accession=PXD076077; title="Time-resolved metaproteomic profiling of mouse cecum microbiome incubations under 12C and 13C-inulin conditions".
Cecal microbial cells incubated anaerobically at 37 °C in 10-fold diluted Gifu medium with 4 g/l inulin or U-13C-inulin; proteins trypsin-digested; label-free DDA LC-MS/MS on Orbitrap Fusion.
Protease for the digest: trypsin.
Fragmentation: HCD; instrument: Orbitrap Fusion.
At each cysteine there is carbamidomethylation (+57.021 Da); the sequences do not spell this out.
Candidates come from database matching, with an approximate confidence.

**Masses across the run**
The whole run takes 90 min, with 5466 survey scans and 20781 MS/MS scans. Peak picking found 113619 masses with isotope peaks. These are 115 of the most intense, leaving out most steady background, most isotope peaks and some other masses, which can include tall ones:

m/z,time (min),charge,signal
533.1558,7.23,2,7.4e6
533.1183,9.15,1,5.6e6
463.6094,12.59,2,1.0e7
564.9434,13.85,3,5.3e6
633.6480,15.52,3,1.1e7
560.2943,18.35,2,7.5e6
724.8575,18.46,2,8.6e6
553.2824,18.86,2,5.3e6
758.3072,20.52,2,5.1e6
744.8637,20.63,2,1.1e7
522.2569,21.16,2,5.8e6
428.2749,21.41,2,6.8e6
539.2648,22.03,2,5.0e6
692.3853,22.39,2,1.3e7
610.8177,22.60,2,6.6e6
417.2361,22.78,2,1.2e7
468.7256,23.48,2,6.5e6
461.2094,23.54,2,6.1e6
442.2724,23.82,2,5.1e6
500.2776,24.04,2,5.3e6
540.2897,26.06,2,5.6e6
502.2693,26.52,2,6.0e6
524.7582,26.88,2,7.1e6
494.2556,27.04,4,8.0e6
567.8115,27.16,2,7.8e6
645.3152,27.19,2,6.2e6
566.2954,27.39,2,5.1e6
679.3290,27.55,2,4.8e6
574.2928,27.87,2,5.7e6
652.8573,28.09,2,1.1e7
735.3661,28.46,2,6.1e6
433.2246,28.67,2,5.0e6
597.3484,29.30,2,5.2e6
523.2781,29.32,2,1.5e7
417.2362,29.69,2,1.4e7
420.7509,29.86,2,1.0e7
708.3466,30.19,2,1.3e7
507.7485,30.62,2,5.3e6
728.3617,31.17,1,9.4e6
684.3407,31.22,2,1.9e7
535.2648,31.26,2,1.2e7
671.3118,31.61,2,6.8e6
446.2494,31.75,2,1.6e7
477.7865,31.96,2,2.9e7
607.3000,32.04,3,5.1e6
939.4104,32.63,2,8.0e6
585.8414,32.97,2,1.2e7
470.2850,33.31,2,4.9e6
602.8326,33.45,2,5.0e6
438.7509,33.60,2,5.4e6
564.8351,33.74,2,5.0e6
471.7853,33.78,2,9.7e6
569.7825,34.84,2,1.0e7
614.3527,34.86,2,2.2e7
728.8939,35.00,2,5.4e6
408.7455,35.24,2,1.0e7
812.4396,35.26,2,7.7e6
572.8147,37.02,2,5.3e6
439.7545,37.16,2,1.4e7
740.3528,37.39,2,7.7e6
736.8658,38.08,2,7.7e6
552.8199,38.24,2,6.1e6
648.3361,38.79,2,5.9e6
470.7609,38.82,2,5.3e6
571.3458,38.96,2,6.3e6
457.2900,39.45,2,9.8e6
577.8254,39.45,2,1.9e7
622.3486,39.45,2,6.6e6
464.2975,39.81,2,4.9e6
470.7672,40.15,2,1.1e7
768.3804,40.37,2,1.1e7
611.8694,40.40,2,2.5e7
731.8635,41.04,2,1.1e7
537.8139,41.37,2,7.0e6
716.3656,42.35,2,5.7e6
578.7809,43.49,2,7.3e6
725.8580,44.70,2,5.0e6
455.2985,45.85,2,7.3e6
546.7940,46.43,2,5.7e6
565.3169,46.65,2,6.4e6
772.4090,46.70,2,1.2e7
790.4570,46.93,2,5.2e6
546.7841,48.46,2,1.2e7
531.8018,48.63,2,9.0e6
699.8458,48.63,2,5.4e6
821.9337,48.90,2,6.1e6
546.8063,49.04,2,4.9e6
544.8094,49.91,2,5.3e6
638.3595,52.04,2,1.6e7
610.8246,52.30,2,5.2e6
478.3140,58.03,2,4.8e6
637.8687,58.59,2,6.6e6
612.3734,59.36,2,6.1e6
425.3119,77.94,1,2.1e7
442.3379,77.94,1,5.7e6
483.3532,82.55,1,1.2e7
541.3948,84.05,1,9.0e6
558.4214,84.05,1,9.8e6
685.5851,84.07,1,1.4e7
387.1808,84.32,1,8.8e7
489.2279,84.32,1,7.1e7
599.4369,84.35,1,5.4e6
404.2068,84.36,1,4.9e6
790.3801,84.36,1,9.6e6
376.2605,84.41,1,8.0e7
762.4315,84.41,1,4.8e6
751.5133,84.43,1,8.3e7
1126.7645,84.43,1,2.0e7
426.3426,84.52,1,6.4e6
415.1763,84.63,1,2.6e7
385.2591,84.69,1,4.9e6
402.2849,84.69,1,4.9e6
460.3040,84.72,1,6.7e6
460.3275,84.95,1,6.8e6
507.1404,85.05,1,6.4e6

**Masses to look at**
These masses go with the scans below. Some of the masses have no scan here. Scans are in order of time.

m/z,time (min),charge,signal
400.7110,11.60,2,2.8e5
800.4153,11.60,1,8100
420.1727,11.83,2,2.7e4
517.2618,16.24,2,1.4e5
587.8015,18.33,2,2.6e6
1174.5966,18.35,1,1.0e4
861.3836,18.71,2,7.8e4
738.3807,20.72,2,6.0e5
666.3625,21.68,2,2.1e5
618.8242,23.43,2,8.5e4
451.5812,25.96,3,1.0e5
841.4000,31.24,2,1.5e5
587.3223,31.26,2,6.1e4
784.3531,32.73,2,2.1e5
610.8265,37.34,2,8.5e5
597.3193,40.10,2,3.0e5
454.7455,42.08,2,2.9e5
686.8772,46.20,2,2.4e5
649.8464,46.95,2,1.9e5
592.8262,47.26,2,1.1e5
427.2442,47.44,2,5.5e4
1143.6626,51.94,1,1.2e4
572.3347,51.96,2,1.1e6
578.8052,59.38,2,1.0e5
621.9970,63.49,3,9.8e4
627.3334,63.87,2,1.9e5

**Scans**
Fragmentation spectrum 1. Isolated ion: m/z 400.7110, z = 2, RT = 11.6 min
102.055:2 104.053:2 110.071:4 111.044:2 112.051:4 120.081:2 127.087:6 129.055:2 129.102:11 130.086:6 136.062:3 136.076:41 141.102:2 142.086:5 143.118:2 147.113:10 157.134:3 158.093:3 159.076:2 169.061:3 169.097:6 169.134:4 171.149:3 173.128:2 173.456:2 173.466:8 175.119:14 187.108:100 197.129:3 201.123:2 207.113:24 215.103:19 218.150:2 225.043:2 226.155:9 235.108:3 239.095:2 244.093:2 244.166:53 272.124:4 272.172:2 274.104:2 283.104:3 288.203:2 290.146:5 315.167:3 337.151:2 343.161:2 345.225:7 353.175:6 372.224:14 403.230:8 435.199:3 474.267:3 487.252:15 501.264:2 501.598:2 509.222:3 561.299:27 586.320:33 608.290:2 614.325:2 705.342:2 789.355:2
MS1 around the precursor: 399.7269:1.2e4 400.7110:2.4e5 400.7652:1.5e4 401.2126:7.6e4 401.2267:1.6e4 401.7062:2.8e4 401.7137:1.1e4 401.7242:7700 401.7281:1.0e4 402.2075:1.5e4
Marked peaks:
129.102: y1-H2O
130.086: y1-NH3
141.102: int(AP-CO)
147.113: y1
169.097: int(AP)
187.108: a2
215.103: b2
226.155: y2-H2O
244.093: int(DGA)
244.166: y2
272.124: int(VDG)
343.161: int(VDGA)
372.224: y4
487.252: y5
586.320: y6
ID: DVVDGAPK
Match probability: 0.98
Also possible: none found

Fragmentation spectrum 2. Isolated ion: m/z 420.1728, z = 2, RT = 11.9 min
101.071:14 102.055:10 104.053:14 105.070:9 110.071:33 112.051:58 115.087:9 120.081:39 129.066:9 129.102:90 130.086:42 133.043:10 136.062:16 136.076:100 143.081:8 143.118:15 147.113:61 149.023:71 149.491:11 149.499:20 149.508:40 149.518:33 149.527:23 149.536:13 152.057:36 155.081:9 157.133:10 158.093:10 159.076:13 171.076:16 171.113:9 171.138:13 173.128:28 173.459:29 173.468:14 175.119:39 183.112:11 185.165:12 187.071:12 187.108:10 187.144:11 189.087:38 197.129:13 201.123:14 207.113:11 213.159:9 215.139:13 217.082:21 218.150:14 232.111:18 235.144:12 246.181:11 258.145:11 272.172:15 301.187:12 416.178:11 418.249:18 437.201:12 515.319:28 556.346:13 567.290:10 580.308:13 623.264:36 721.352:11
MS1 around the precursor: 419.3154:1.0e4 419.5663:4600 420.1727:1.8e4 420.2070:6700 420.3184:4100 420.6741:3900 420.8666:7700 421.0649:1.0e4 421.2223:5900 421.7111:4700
Marked peaks: none made
ID: unidentified

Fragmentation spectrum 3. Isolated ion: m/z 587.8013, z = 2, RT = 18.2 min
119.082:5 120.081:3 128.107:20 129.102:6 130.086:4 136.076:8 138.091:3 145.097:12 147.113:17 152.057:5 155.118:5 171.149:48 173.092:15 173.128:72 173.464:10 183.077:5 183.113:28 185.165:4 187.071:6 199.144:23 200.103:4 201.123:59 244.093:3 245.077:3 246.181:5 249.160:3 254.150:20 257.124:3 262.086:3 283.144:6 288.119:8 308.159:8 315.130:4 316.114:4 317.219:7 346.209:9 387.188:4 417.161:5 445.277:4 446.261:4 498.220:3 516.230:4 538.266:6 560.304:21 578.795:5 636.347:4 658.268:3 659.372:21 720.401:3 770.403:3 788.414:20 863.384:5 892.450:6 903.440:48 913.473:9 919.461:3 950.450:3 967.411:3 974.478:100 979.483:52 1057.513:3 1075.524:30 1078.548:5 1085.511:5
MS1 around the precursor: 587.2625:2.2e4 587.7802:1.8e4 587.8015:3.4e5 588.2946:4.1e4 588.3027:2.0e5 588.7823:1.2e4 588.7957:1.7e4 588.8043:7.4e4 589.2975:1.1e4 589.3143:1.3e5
Marked peaks:
129.102: y1-H2O
130.086: y1-NH3
145.097: int(TA-CO)
147.113: y1
173.092: int(TA)
173.128: a2
183.113: b2-H2O
187.071: int(AD)
201.123: b2
244.093: int(NE)
245.077: int(DE)
246.181: y2
254.150: b3-H2O
288.119: int(TAD)
315.130: int(NEA)
316.114: int(ADE)
317.219: y3
387.188: b4
417.161: int(TADE)
446.261: y4
498.220: b5-H2O
516.230: b5
538.266: y10++
560.304: y5
578.795: precursor-H2O++
659.372: y6
770.403: y7-H2O
788.414: y7
903.440: y8
974.478: y9
1057.513: y10-H2O
1075.524: y10
ID: VTADEVNEAVK
Match probability: 0.99
Also possible: none found

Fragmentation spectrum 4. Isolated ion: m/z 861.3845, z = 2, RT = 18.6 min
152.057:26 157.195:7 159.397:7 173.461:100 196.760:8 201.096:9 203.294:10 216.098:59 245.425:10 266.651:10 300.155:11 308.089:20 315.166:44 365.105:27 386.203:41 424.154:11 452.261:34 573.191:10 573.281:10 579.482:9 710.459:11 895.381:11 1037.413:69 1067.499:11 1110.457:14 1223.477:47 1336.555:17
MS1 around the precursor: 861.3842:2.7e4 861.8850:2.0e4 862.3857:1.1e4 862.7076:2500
Marked peaks:
216.098: b2
300.155: int(AID)
315.166: b3
386.203: b4
1037.413: y10
1223.477: y12
1336.555: y13
ID: TNVAIDAPCSGNASCGK
Match probability: 0.90
Also possible: none found

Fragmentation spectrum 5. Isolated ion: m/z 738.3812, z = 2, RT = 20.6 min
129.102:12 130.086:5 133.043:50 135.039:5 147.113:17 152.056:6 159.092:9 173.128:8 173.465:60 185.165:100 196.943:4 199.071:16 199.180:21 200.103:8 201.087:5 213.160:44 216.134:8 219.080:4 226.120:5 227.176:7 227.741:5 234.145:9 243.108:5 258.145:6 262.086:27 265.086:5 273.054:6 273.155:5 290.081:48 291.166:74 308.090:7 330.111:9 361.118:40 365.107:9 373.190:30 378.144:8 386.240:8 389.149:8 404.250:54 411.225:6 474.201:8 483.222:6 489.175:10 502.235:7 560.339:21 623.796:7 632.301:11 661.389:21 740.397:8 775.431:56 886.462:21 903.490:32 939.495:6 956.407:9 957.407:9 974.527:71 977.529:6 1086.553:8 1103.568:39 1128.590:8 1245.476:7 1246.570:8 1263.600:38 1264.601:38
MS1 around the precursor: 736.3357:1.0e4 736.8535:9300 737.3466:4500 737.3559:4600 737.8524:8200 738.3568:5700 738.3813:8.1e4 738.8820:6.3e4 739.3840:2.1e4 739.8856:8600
Marked peaks:
129.102: y1-H2O
130.086: y1-NH3
133.043: immonium C(cam)
147.113: y1
185.165: a2
200.103: int(AQ)
201.087: int(EA)
213.160: b2
216.134: y2-H2O
234.145: y2
243.108: int(QN)
258.145: int(TGV)
262.086: int(CE-CO)
273.155: y3-H2O
290.081: int(CE)
291.166: y3
361.118: int(CEA)
373.190: b3
386.240: y4-H2O
389.149: int(VCE)
404.250: y4
489.175: int(CEAQ)
502.235: b4
560.339: y6
623.796: y12-NH3++
632.301: y12++
661.389: y7
775.431: y8
886.462: y9-NH3
903.490: y9
956.407: b9-NH3
957.407: b9-NH3 iso1
974.527: y10
1103.568: y11
1246.570: y12-NH3
1263.600: y12
1264.601: y12 iso1
ID: LVCEAQNTGVIGSK
Match probability: 0.99
Also possible: none found

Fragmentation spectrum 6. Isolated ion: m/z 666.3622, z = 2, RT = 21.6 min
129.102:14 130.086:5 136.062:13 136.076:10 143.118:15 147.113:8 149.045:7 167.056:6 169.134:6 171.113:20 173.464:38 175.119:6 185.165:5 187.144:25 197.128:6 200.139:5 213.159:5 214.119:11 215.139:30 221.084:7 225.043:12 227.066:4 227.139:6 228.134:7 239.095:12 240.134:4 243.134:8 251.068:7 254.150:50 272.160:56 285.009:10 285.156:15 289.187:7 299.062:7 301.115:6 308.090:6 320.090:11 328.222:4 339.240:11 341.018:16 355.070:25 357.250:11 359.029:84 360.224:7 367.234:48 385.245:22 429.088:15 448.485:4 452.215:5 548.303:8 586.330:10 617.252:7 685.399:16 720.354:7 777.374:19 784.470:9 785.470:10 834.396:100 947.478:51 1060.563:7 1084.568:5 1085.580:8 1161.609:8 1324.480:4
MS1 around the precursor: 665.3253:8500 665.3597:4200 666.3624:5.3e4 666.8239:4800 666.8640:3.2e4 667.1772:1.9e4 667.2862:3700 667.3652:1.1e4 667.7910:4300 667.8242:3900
Marked peaks:
129.102: y1-H2O
130.086: y1-NH3
143.118: a2
147.113: y1
171.113: b2
187.144: int(TI-CO)
197.128: int(TI-H2O)
200.139: y2-H2O
214.119: int(AAA)
215.139: int(TI)
228.134: int(IGG)
254.150: b3-H2O
272.160: b3
285.156: int(IGGG)
289.187: y3
328.222: int(TII)
357.250: a4
360.224: y4
367.234: b4-H2O
385.245: b4
548.303: y6
720.354: y8
777.374: y9
834.396: y10
947.478: y11
1060.563: y12
1161.609: y13
ID: AVTIIGGGDSTAAAK
Match probability: 0.99
Also possible: none found

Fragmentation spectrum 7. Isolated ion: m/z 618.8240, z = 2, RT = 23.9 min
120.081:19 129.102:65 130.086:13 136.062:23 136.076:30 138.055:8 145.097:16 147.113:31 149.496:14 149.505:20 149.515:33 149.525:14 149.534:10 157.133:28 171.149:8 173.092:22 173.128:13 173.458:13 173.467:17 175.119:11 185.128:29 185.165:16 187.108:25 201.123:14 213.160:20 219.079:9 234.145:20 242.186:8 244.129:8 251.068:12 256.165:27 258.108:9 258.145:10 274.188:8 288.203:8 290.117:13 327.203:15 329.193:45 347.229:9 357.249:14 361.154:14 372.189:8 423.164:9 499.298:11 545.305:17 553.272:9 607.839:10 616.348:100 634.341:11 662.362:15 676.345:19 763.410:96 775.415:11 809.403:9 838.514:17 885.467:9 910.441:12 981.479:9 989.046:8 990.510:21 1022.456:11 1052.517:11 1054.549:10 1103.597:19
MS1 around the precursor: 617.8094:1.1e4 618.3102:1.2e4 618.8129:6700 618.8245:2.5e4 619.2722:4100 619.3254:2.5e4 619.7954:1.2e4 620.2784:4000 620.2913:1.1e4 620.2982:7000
Marked peaks:
136.076: immonium Y
157.133: a2
175.119: y1
185.128: b2
256.165: b3
290.117: int(AAM[Oxidation])
327.203: b4
553.272: y5
763.410: y7
910.441: y8
981.479: y9
1052.517: y10
ID: AIAAM[Oxidation]PIAGSYR
Match probability: 0.99
Also possible: none found

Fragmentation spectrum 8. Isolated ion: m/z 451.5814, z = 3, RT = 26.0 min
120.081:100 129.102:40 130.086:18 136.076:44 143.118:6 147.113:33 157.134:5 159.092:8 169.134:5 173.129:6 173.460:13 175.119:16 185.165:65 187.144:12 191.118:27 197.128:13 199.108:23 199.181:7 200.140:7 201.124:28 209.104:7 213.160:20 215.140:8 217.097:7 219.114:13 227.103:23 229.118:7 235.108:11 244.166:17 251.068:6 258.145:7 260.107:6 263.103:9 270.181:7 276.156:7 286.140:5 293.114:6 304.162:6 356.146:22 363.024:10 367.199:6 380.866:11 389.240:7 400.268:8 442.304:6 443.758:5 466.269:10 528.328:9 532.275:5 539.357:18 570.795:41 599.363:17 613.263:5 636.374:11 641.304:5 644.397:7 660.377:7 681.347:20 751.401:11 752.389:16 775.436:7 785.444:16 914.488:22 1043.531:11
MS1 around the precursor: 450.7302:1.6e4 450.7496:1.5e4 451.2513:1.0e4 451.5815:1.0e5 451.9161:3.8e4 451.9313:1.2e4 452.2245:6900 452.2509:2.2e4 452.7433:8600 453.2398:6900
Marked peaks:
129.102: y1-H2O
130.086: y1-NH3
147.113: y1
159.092: immonium W
185.165: a2
213.160: b2
244.166: y2
356.146: int(PEE)
380.866: y9+++
400.268: y3
528.328: y4
570.795: y9++
599.363: y5
613.263: int(PEEWA)
785.444: y6
914.488: y7
1043.531: y8
ID: VLPEEWAQRPK
Match probability: 0.99
Also possible: none found

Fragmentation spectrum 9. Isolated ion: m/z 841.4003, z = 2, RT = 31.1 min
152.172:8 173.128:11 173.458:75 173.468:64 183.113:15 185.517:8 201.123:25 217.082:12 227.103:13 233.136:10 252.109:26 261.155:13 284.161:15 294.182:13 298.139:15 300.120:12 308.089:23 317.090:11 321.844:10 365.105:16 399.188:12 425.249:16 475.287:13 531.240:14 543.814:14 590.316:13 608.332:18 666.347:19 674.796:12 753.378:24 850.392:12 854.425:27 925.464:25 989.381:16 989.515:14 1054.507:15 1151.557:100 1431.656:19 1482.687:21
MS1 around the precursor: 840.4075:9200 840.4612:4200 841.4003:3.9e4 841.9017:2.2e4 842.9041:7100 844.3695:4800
Marked peaks:
173.128: a2
183.113: b2-H2O
201.123: b2
217.082: int(TD)
227.103: int(PE)
261.155: y2
284.161: b3-H2O
298.139: int(PEA)
399.188: b4-H2O
475.287: y4
531.240: b5
590.316: y5
753.378: y6
854.425: y7
925.464: y8
1054.507: y9
1151.557: y10
ID: VTTDNPEATYDTLNK
Match probability: 0.99
Also possible: none found

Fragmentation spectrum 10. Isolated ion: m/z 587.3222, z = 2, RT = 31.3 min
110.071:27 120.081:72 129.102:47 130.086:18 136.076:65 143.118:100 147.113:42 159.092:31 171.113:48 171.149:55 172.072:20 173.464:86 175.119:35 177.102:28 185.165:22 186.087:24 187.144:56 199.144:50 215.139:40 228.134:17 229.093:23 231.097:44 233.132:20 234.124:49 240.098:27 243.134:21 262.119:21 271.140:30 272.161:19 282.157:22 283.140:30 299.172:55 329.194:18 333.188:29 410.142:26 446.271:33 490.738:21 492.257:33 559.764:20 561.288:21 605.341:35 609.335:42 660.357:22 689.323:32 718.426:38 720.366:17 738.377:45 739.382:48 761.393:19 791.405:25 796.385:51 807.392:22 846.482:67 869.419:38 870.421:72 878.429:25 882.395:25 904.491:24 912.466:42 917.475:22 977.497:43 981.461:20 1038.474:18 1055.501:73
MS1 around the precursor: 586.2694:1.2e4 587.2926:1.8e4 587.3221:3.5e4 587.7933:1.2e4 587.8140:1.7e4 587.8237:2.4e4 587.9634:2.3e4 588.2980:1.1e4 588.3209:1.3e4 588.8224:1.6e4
Marked peaks:
136.076: immonium Y
172.072: b2
175.119: y1
229.093: b3
329.194: y3
492.257: y4
605.341: y5
718.426: y6
846.482: y7
ID: GNGVQIIYGPR
Match probability: 0.90
Also possible: none found

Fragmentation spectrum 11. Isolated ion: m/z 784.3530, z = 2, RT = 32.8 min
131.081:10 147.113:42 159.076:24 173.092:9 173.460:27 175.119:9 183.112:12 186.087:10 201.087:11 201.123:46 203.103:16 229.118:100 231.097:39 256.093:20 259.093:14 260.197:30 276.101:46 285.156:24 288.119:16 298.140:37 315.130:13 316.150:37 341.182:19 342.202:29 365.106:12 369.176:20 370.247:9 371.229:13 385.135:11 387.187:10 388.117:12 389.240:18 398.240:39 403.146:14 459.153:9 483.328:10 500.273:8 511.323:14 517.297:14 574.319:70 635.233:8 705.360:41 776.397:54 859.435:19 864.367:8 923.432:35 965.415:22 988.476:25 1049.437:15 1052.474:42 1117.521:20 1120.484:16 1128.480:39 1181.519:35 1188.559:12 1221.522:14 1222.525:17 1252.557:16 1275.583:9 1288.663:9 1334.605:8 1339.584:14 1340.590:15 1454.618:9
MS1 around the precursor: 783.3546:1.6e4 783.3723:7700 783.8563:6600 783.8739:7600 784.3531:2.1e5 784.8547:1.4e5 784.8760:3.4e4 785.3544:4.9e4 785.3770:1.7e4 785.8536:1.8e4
Marked peaks:
175.119: y1
203.103: a2
231.097: b2
1049.437: y9
1120.484: y10
1221.522: y11
1222.525: y11 iso1
1334.605: y12
ID: TEITASDIDEAEDR picked at isotope +3
Match probability: 0.65
Also possible: none found

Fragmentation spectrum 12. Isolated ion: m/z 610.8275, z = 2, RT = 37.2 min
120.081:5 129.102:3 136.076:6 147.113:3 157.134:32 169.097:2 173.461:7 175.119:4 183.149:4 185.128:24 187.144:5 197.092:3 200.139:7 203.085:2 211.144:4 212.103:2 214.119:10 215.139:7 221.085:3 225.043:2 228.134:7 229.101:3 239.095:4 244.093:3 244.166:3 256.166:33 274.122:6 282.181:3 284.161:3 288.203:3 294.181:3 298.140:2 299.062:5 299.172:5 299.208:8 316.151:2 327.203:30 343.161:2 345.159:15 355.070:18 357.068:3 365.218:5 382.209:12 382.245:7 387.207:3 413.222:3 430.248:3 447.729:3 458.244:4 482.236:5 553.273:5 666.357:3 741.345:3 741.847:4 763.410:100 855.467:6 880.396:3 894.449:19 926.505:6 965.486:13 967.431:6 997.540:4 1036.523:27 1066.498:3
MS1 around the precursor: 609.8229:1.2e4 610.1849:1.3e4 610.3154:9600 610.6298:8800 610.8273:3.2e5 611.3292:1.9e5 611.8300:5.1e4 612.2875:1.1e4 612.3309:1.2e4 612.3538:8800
Relative to scan 7, the neutral mass is about 15.99 Da lighter. The peaks in common include that scan's b2, b3, b4, y1, y5 and y7. Shifted by that mass: that scan's y8 to 894.449, y9 to 965.486, y10 to 1036.523.
Marked peaks:
136.076: immonium Y
157.134: a2
175.119: y1
183.149: int(PI-CO)
185.128: b2
203.085: int(AM)
211.144: int(PI)
229.101: int(MP)
256.166: b3
274.122: int(AAM)
282.181: int(PIA)
299.208: a4
327.203: b4
382.209: y7++
387.207: int(IAAM)
413.222: int(AMPI)
430.248: a5
447.729: y8++
458.244: b5
482.236: y4
553.273: y5
666.357: y6
763.410: y7
894.449: y8
965.486: y9
1036.523: y10
ID: AIAAMPIAGSYR
Match probability: 0.99
Also possible: none found

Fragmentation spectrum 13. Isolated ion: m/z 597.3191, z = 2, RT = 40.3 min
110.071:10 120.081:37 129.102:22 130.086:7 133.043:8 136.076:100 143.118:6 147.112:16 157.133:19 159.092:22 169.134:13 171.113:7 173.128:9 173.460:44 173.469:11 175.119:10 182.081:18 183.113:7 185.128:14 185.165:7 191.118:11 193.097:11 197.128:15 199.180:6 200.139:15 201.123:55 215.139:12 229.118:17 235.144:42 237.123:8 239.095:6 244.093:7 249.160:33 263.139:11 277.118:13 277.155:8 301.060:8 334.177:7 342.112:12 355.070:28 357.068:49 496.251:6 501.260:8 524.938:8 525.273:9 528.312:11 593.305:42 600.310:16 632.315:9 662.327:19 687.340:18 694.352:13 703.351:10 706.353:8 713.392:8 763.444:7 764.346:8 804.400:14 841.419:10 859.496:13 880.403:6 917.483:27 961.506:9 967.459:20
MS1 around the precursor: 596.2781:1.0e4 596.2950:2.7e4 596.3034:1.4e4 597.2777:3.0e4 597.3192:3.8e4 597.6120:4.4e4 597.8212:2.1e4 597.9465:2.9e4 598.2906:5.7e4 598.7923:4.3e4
Marked peaks:
120.081: immonium F
129.102: y1-H2O
130.086: y1-NH3
136.076: immonium Y
147.112: y1
249.160: a2
277.155: b2
334.177: b3
600.310: y7
713.392: y8
917.483: y10
ID: IYGFLGPNGAGK
Match probability: 0.45
Also possible: IYGFIGPNGAGK 0.45
The sequence fits with Ile and with Leu.

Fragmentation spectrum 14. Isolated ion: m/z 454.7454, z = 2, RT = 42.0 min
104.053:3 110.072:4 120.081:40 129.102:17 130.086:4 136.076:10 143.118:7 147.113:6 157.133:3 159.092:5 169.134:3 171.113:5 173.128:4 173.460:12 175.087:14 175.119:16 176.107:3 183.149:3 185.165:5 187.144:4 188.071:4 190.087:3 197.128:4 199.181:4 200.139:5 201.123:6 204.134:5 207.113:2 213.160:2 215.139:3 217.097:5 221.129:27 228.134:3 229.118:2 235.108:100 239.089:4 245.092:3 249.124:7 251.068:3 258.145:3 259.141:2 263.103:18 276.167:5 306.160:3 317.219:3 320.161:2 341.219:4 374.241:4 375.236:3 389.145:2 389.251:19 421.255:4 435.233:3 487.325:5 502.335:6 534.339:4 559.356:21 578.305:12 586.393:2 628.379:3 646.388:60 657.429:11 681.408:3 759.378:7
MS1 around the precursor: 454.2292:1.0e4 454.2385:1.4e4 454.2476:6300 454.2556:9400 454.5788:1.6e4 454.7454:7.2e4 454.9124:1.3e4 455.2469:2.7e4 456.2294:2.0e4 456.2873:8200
Marked peaks:
120.081: immonium F
143.118: int(GI-CO)
171.113: int(GI)
175.119: y1
187.144: int(LT-CO)
197.128: int(LT-H2O)
215.139: int(LT)
235.108: a2
245.092: b2-H2O
258.145: int(SGI)
259.141: y2-NH3
263.103: b2
276.167: y2
389.145: b4-H2O
389.251: y3
502.335: y4
559.356: y5
628.379: y6-H2O
646.388: y6
ID: DFSGILTR
Match probability: 0.99
Also possible: none found

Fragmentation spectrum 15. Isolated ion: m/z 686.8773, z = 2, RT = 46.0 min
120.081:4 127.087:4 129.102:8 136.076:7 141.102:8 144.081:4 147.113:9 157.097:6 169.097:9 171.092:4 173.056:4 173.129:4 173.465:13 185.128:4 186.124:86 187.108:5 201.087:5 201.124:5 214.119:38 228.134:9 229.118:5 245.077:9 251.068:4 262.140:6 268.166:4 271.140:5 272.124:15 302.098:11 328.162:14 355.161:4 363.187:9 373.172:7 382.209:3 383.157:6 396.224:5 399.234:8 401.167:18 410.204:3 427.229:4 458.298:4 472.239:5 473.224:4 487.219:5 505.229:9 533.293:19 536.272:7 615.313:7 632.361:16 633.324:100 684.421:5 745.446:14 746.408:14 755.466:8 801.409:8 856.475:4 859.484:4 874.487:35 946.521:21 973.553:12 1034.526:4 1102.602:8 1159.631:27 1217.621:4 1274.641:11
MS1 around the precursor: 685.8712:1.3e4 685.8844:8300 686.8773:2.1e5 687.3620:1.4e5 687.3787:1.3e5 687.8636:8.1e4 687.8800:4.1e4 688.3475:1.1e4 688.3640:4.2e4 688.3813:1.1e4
Marked peaks:
129.102: y1-H2O
136.076: immonium Y
147.113: y1
157.097: int(VG)
173.129: int(VT-CO)
186.124: a2
201.124: int(VT)
214.119: b2
271.140: b3
328.162: b4
399.234: a5
410.204: b5-NH3
427.229: b5
487.219: int(PPYE)
536.272: y4
615.313: y5-H2O
633.324: y5
746.408: y6
946.521: y8
1102.602: y10
1159.631: y11
ID: NVGGVTVLPPYEK
Match probability: 0.99
Also possible: none found

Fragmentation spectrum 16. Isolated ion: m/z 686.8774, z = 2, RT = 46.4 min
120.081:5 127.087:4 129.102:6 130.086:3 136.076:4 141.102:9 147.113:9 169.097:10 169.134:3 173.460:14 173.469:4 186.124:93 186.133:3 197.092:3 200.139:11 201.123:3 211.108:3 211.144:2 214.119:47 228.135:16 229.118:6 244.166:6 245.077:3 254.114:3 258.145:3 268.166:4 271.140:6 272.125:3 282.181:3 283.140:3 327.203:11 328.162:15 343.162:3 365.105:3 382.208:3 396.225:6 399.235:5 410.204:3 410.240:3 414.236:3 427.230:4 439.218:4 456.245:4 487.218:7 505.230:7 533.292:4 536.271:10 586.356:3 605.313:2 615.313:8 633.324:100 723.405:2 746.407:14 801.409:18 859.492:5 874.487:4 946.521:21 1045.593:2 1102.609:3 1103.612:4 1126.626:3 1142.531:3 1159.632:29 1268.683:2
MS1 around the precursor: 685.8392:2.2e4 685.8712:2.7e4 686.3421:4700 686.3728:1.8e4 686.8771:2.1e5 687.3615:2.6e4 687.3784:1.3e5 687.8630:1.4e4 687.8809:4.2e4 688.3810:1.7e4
The same precursor as scan 15 and at about the same time. Shared peaks include scan 15's b5, y1, y4, y5, y6, y8, y10 and y11.
Marked peaks:
129.102: y1-H2O
130.086: y1-NH3
136.076: immonium Y
147.113: y1
186.124: a2
197.092: b2-NH3
201.123: int(VT)
211.144: int(LP)
214.119: b2
254.114: b3-NH3
258.145: y2-H2O
271.140: b3
328.162: b4
399.235: a5
410.204: b5-NH3
414.236: y7-H2O++
427.230: b5
439.218: y3
487.218: int(PPYE)
536.271: y4
615.313: y5-H2O
633.324: y5
723.405: b8-NH3
746.407: y6
946.521: y8
1045.593: y9
1102.609: y10
1103.612: y10 iso1
1159.632: y11
ID: NVGGVTVLPPYEK
Match probability: 0.99
Also possible: none found

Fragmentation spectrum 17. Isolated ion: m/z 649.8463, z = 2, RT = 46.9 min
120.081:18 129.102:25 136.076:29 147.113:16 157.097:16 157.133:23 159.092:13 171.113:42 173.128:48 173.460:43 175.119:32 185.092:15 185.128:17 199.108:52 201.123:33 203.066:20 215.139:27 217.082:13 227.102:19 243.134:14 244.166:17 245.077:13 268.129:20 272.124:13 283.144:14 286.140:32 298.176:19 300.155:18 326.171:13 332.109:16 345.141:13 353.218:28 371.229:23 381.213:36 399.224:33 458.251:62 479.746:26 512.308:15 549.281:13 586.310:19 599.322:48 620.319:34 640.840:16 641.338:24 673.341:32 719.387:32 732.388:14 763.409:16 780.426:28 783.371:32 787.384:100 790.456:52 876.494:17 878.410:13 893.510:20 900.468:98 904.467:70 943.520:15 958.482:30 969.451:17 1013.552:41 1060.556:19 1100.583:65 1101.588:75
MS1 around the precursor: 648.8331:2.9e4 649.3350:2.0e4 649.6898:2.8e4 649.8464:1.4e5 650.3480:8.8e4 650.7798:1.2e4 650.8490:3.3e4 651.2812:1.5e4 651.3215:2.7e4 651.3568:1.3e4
Marked peaks:
157.097: int(PS-CO)
159.092: immonium W
171.113: a2
173.128: int(SL-CO)
175.119: y1
185.092: int(PS)
199.108: b2
201.123: int(SL)
268.129: b3-H2O
286.140: b3
298.176: int(PSL)
371.229: a4
381.213: b4-H2O
399.224: b4
458.251: y3
512.308: b5
586.310: y4
599.322: y10++
640.840: precursor-H2O++
641.338: precursor-NH3++
673.341: y5
787.384: y6
900.468: y7
1013.552: y8
1100.583: y9
1101.588: y9 iso1
ID: TPSLLNSQPWR
Match probability: 0.99
Also possible: none found

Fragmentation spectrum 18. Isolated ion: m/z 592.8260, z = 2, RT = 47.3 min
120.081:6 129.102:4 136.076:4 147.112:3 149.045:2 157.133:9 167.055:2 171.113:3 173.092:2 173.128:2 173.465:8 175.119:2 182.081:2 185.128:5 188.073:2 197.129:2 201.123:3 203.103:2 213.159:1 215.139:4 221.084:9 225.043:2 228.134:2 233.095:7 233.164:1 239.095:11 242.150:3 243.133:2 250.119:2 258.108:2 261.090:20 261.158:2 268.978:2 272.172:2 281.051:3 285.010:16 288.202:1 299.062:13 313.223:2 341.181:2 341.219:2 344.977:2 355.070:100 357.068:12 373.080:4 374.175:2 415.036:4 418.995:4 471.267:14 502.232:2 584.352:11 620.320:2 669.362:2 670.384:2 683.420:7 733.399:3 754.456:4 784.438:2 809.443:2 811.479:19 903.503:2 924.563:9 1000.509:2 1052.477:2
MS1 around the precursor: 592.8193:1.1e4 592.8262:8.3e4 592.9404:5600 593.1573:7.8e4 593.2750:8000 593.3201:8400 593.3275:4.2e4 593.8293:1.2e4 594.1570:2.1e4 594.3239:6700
Marked peaks:
175.119: y1
228.134: int(GAV)
233.095: a2
242.150: int(IGA)
261.090: b2
272.172: y2
341.219: int(IGAV)
374.175: b3
502.232: b5
584.352: y6
683.420: y7
754.456: y8
811.479: y9
924.563: y10
ID: MEIGAVVAAAPR
Match probability: 0.99
Also possible: none found

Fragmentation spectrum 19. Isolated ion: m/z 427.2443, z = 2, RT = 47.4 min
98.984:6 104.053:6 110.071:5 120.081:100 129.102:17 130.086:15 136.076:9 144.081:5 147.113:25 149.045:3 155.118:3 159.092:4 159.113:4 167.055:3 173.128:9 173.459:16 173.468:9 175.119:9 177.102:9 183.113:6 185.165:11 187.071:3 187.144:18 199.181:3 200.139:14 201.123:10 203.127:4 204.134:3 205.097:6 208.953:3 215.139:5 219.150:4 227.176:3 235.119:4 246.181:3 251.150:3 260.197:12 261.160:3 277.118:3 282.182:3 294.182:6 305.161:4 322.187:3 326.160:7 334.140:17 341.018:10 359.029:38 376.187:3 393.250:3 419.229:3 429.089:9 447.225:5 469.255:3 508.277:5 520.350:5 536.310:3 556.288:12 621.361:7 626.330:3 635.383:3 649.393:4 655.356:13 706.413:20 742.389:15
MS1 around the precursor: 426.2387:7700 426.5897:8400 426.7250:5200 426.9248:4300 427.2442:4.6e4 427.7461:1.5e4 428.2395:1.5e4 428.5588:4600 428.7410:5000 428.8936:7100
Marked peaks:
120.081: immonium F
129.102: y1-H2O
130.086: y1-NH3
147.113: y1
177.102: a2
205.097: b2
260.197: y2
334.140: b3
447.225: int(GEFI)
520.350: y4
649.393: y5
706.413: y6
ID: FGEFILK
Match probability: 0.35
Also possible: FGEFLIK 0.35
The sequence fits with Ile and with Leu.

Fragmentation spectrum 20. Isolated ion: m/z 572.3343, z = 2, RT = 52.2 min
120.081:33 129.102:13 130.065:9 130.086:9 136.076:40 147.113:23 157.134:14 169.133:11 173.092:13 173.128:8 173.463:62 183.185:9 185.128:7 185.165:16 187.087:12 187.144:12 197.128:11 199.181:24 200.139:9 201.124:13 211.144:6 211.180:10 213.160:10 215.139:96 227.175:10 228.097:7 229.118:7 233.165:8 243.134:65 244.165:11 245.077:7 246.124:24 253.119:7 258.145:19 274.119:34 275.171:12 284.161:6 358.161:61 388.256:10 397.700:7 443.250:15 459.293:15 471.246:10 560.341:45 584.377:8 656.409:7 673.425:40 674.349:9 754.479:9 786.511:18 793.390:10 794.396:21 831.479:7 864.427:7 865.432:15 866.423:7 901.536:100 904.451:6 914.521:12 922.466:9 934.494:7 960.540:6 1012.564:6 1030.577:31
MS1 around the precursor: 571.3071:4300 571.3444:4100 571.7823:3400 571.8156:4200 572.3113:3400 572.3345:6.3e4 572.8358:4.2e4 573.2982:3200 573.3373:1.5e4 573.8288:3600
Marked peaks:
129.102: y1-H2O
130.086: y1-NH3
147.113: y1
157.134: int(LA-CO)
173.092: int(AT)
185.128: int(LA)
199.181: int(LI-CO)
201.124: int(DL-CO)
215.139: a2
227.175: int(LI)
229.118: int(DL)
243.134: b2
245.077: int(ED)
258.145: y2-NH3
275.171: y2
358.161: b3
388.256: y3
443.250: a4
471.246: b4
584.377: y5-H2O
673.425: y6
786.511: y7
901.536: y8
1012.564: y9-H2O
1030.577: y9
ID: LEDLATLIQK
Match probability: 0.95
Also possible: none found

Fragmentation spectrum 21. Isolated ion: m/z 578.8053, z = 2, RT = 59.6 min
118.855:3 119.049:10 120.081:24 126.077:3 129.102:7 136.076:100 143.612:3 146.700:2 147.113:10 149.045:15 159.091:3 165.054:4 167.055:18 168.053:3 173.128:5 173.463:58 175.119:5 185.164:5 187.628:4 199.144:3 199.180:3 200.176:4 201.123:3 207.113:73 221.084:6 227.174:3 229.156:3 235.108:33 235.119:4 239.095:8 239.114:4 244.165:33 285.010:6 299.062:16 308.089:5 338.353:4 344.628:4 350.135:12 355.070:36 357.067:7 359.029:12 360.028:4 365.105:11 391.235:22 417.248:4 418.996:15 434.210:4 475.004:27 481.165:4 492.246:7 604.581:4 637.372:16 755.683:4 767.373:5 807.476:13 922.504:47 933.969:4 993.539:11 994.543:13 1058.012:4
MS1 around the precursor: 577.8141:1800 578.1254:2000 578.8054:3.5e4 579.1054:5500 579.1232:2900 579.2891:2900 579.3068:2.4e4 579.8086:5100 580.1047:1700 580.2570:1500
Marked peaks:
120.081: immonium F
129.102: y1-H2O
136.076: immonium Y
147.113: y1
207.113: a2
235.108: b2
244.165: y2
350.135: b3
391.235: y3
417.248: int(GIFV)
637.372: y5
807.476: y7
922.504: y8
993.539: y9
994.543: y9 iso1
ID: YADGIFVFPK
Match probability: 0.99
Also possible: none found

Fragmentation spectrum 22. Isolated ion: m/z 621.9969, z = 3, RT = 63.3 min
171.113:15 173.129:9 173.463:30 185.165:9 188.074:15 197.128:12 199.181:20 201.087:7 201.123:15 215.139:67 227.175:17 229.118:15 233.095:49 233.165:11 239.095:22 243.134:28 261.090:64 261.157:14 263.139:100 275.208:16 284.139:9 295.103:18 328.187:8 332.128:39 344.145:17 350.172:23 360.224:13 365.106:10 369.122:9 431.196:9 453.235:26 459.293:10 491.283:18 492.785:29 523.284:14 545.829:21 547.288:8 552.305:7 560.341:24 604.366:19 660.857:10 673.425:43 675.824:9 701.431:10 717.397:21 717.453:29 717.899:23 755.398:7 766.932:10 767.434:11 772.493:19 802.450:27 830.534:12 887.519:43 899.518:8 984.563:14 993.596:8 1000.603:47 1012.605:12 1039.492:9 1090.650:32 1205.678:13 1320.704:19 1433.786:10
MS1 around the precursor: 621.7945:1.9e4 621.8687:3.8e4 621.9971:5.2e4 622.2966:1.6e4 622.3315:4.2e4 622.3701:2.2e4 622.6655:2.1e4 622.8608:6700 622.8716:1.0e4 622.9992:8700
Marked peaks:
233.095: a2
261.090: b2
275.208: y2
328.187: int(VLD)
332.128: b3
344.145: int(LDD)
431.196: b4
491.283: y4
545.829: y9++
604.366: y5
660.857: y11++
717.397: y12++
717.453: y6
717.899: y12++ iso1
766.932: y13++
767.434: y13++ iso1
802.450: y14++
830.534: y7
993.596: y8
1090.650: y9
1205.678: y10
1320.704: y11
1433.786: y12
ID: MEAVLDDPYILITDKK
Match probability: 0.99
Also possible: none found

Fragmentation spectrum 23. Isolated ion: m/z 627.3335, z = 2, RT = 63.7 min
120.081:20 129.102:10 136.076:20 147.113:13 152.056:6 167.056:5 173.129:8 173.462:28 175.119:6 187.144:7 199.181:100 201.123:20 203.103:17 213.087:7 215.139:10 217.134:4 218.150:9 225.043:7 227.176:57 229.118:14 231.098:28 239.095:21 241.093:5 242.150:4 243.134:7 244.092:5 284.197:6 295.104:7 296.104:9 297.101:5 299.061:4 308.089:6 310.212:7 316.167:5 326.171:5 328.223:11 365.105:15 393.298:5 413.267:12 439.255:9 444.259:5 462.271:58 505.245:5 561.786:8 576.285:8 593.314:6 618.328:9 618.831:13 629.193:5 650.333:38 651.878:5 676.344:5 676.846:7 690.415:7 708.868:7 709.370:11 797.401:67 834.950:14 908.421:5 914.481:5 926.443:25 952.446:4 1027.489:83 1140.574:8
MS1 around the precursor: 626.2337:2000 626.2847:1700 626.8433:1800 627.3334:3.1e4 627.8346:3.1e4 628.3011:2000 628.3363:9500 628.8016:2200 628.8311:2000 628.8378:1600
Marked peaks:
120.081: immonium F
129.102: y1-H2O
147.113: y1
187.144: int(LT-CO)
199.181: a2
201.123: y2-NH3
203.103: int(TE-CO)
213.087: int(TE-H2O)
215.139: int(LT)
218.150: y2
227.176: b2
231.098: int(TE)
310.212: b3-H2O
316.167: int(PFA)
328.223: b3
439.255: b4-H2O
444.259: y4-H2O
462.271: y4
505.245: y9-H2O++
561.786: y10-H2O++
576.285: y5-NH3
593.314: y5
618.328: precursor-H2O++
618.831: precursor-H2O++ iso1
650.333: y6
797.401: y7
926.443: y8
1027.489: y9
1140.574: y10
ID: LLTEFGMPFAK
Match probability: 0.99
Also possible: none found

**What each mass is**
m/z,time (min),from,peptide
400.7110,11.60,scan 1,DVVDGAPK
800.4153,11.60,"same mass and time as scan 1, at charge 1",DVVDGAPK
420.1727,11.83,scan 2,unknown
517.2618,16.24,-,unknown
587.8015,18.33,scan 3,VTADEVNEAVK
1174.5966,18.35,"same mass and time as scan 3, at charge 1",VTADEVNEAVK
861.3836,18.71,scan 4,TNVAIDAPCSGNASCGK
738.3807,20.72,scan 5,LVCEAQNTGVIGSK
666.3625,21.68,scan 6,AVTIIGGGDSTAAAK
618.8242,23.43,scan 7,AIAAM[Oxidation]PIAGSYR
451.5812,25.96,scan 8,VLPEEWAQRPK
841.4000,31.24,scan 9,VTTDNPEATYDTLNK
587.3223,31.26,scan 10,GNGVQIIYGPR
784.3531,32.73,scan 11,TEITASDIDEAEDR picked at isotope +3 (uncertain)
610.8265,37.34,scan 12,AIAAMPIAGSYR
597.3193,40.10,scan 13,IYGFLGPNGAGK (I or L uncertain)
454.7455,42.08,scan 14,DFSGILTR
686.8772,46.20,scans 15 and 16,NVGGVTVLPPYEK
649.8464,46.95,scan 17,TPSLLNSQPWR
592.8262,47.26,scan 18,MEIGAVVAAAPR
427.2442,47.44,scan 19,FGEFILK (only a guess)
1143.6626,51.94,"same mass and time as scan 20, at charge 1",LEDLATLIQK
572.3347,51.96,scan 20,LEDLATLIQK
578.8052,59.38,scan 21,YADGIFVFPK
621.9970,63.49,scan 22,MEAVLDDPYILITDKK
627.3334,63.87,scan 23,LLTEFGMPFAK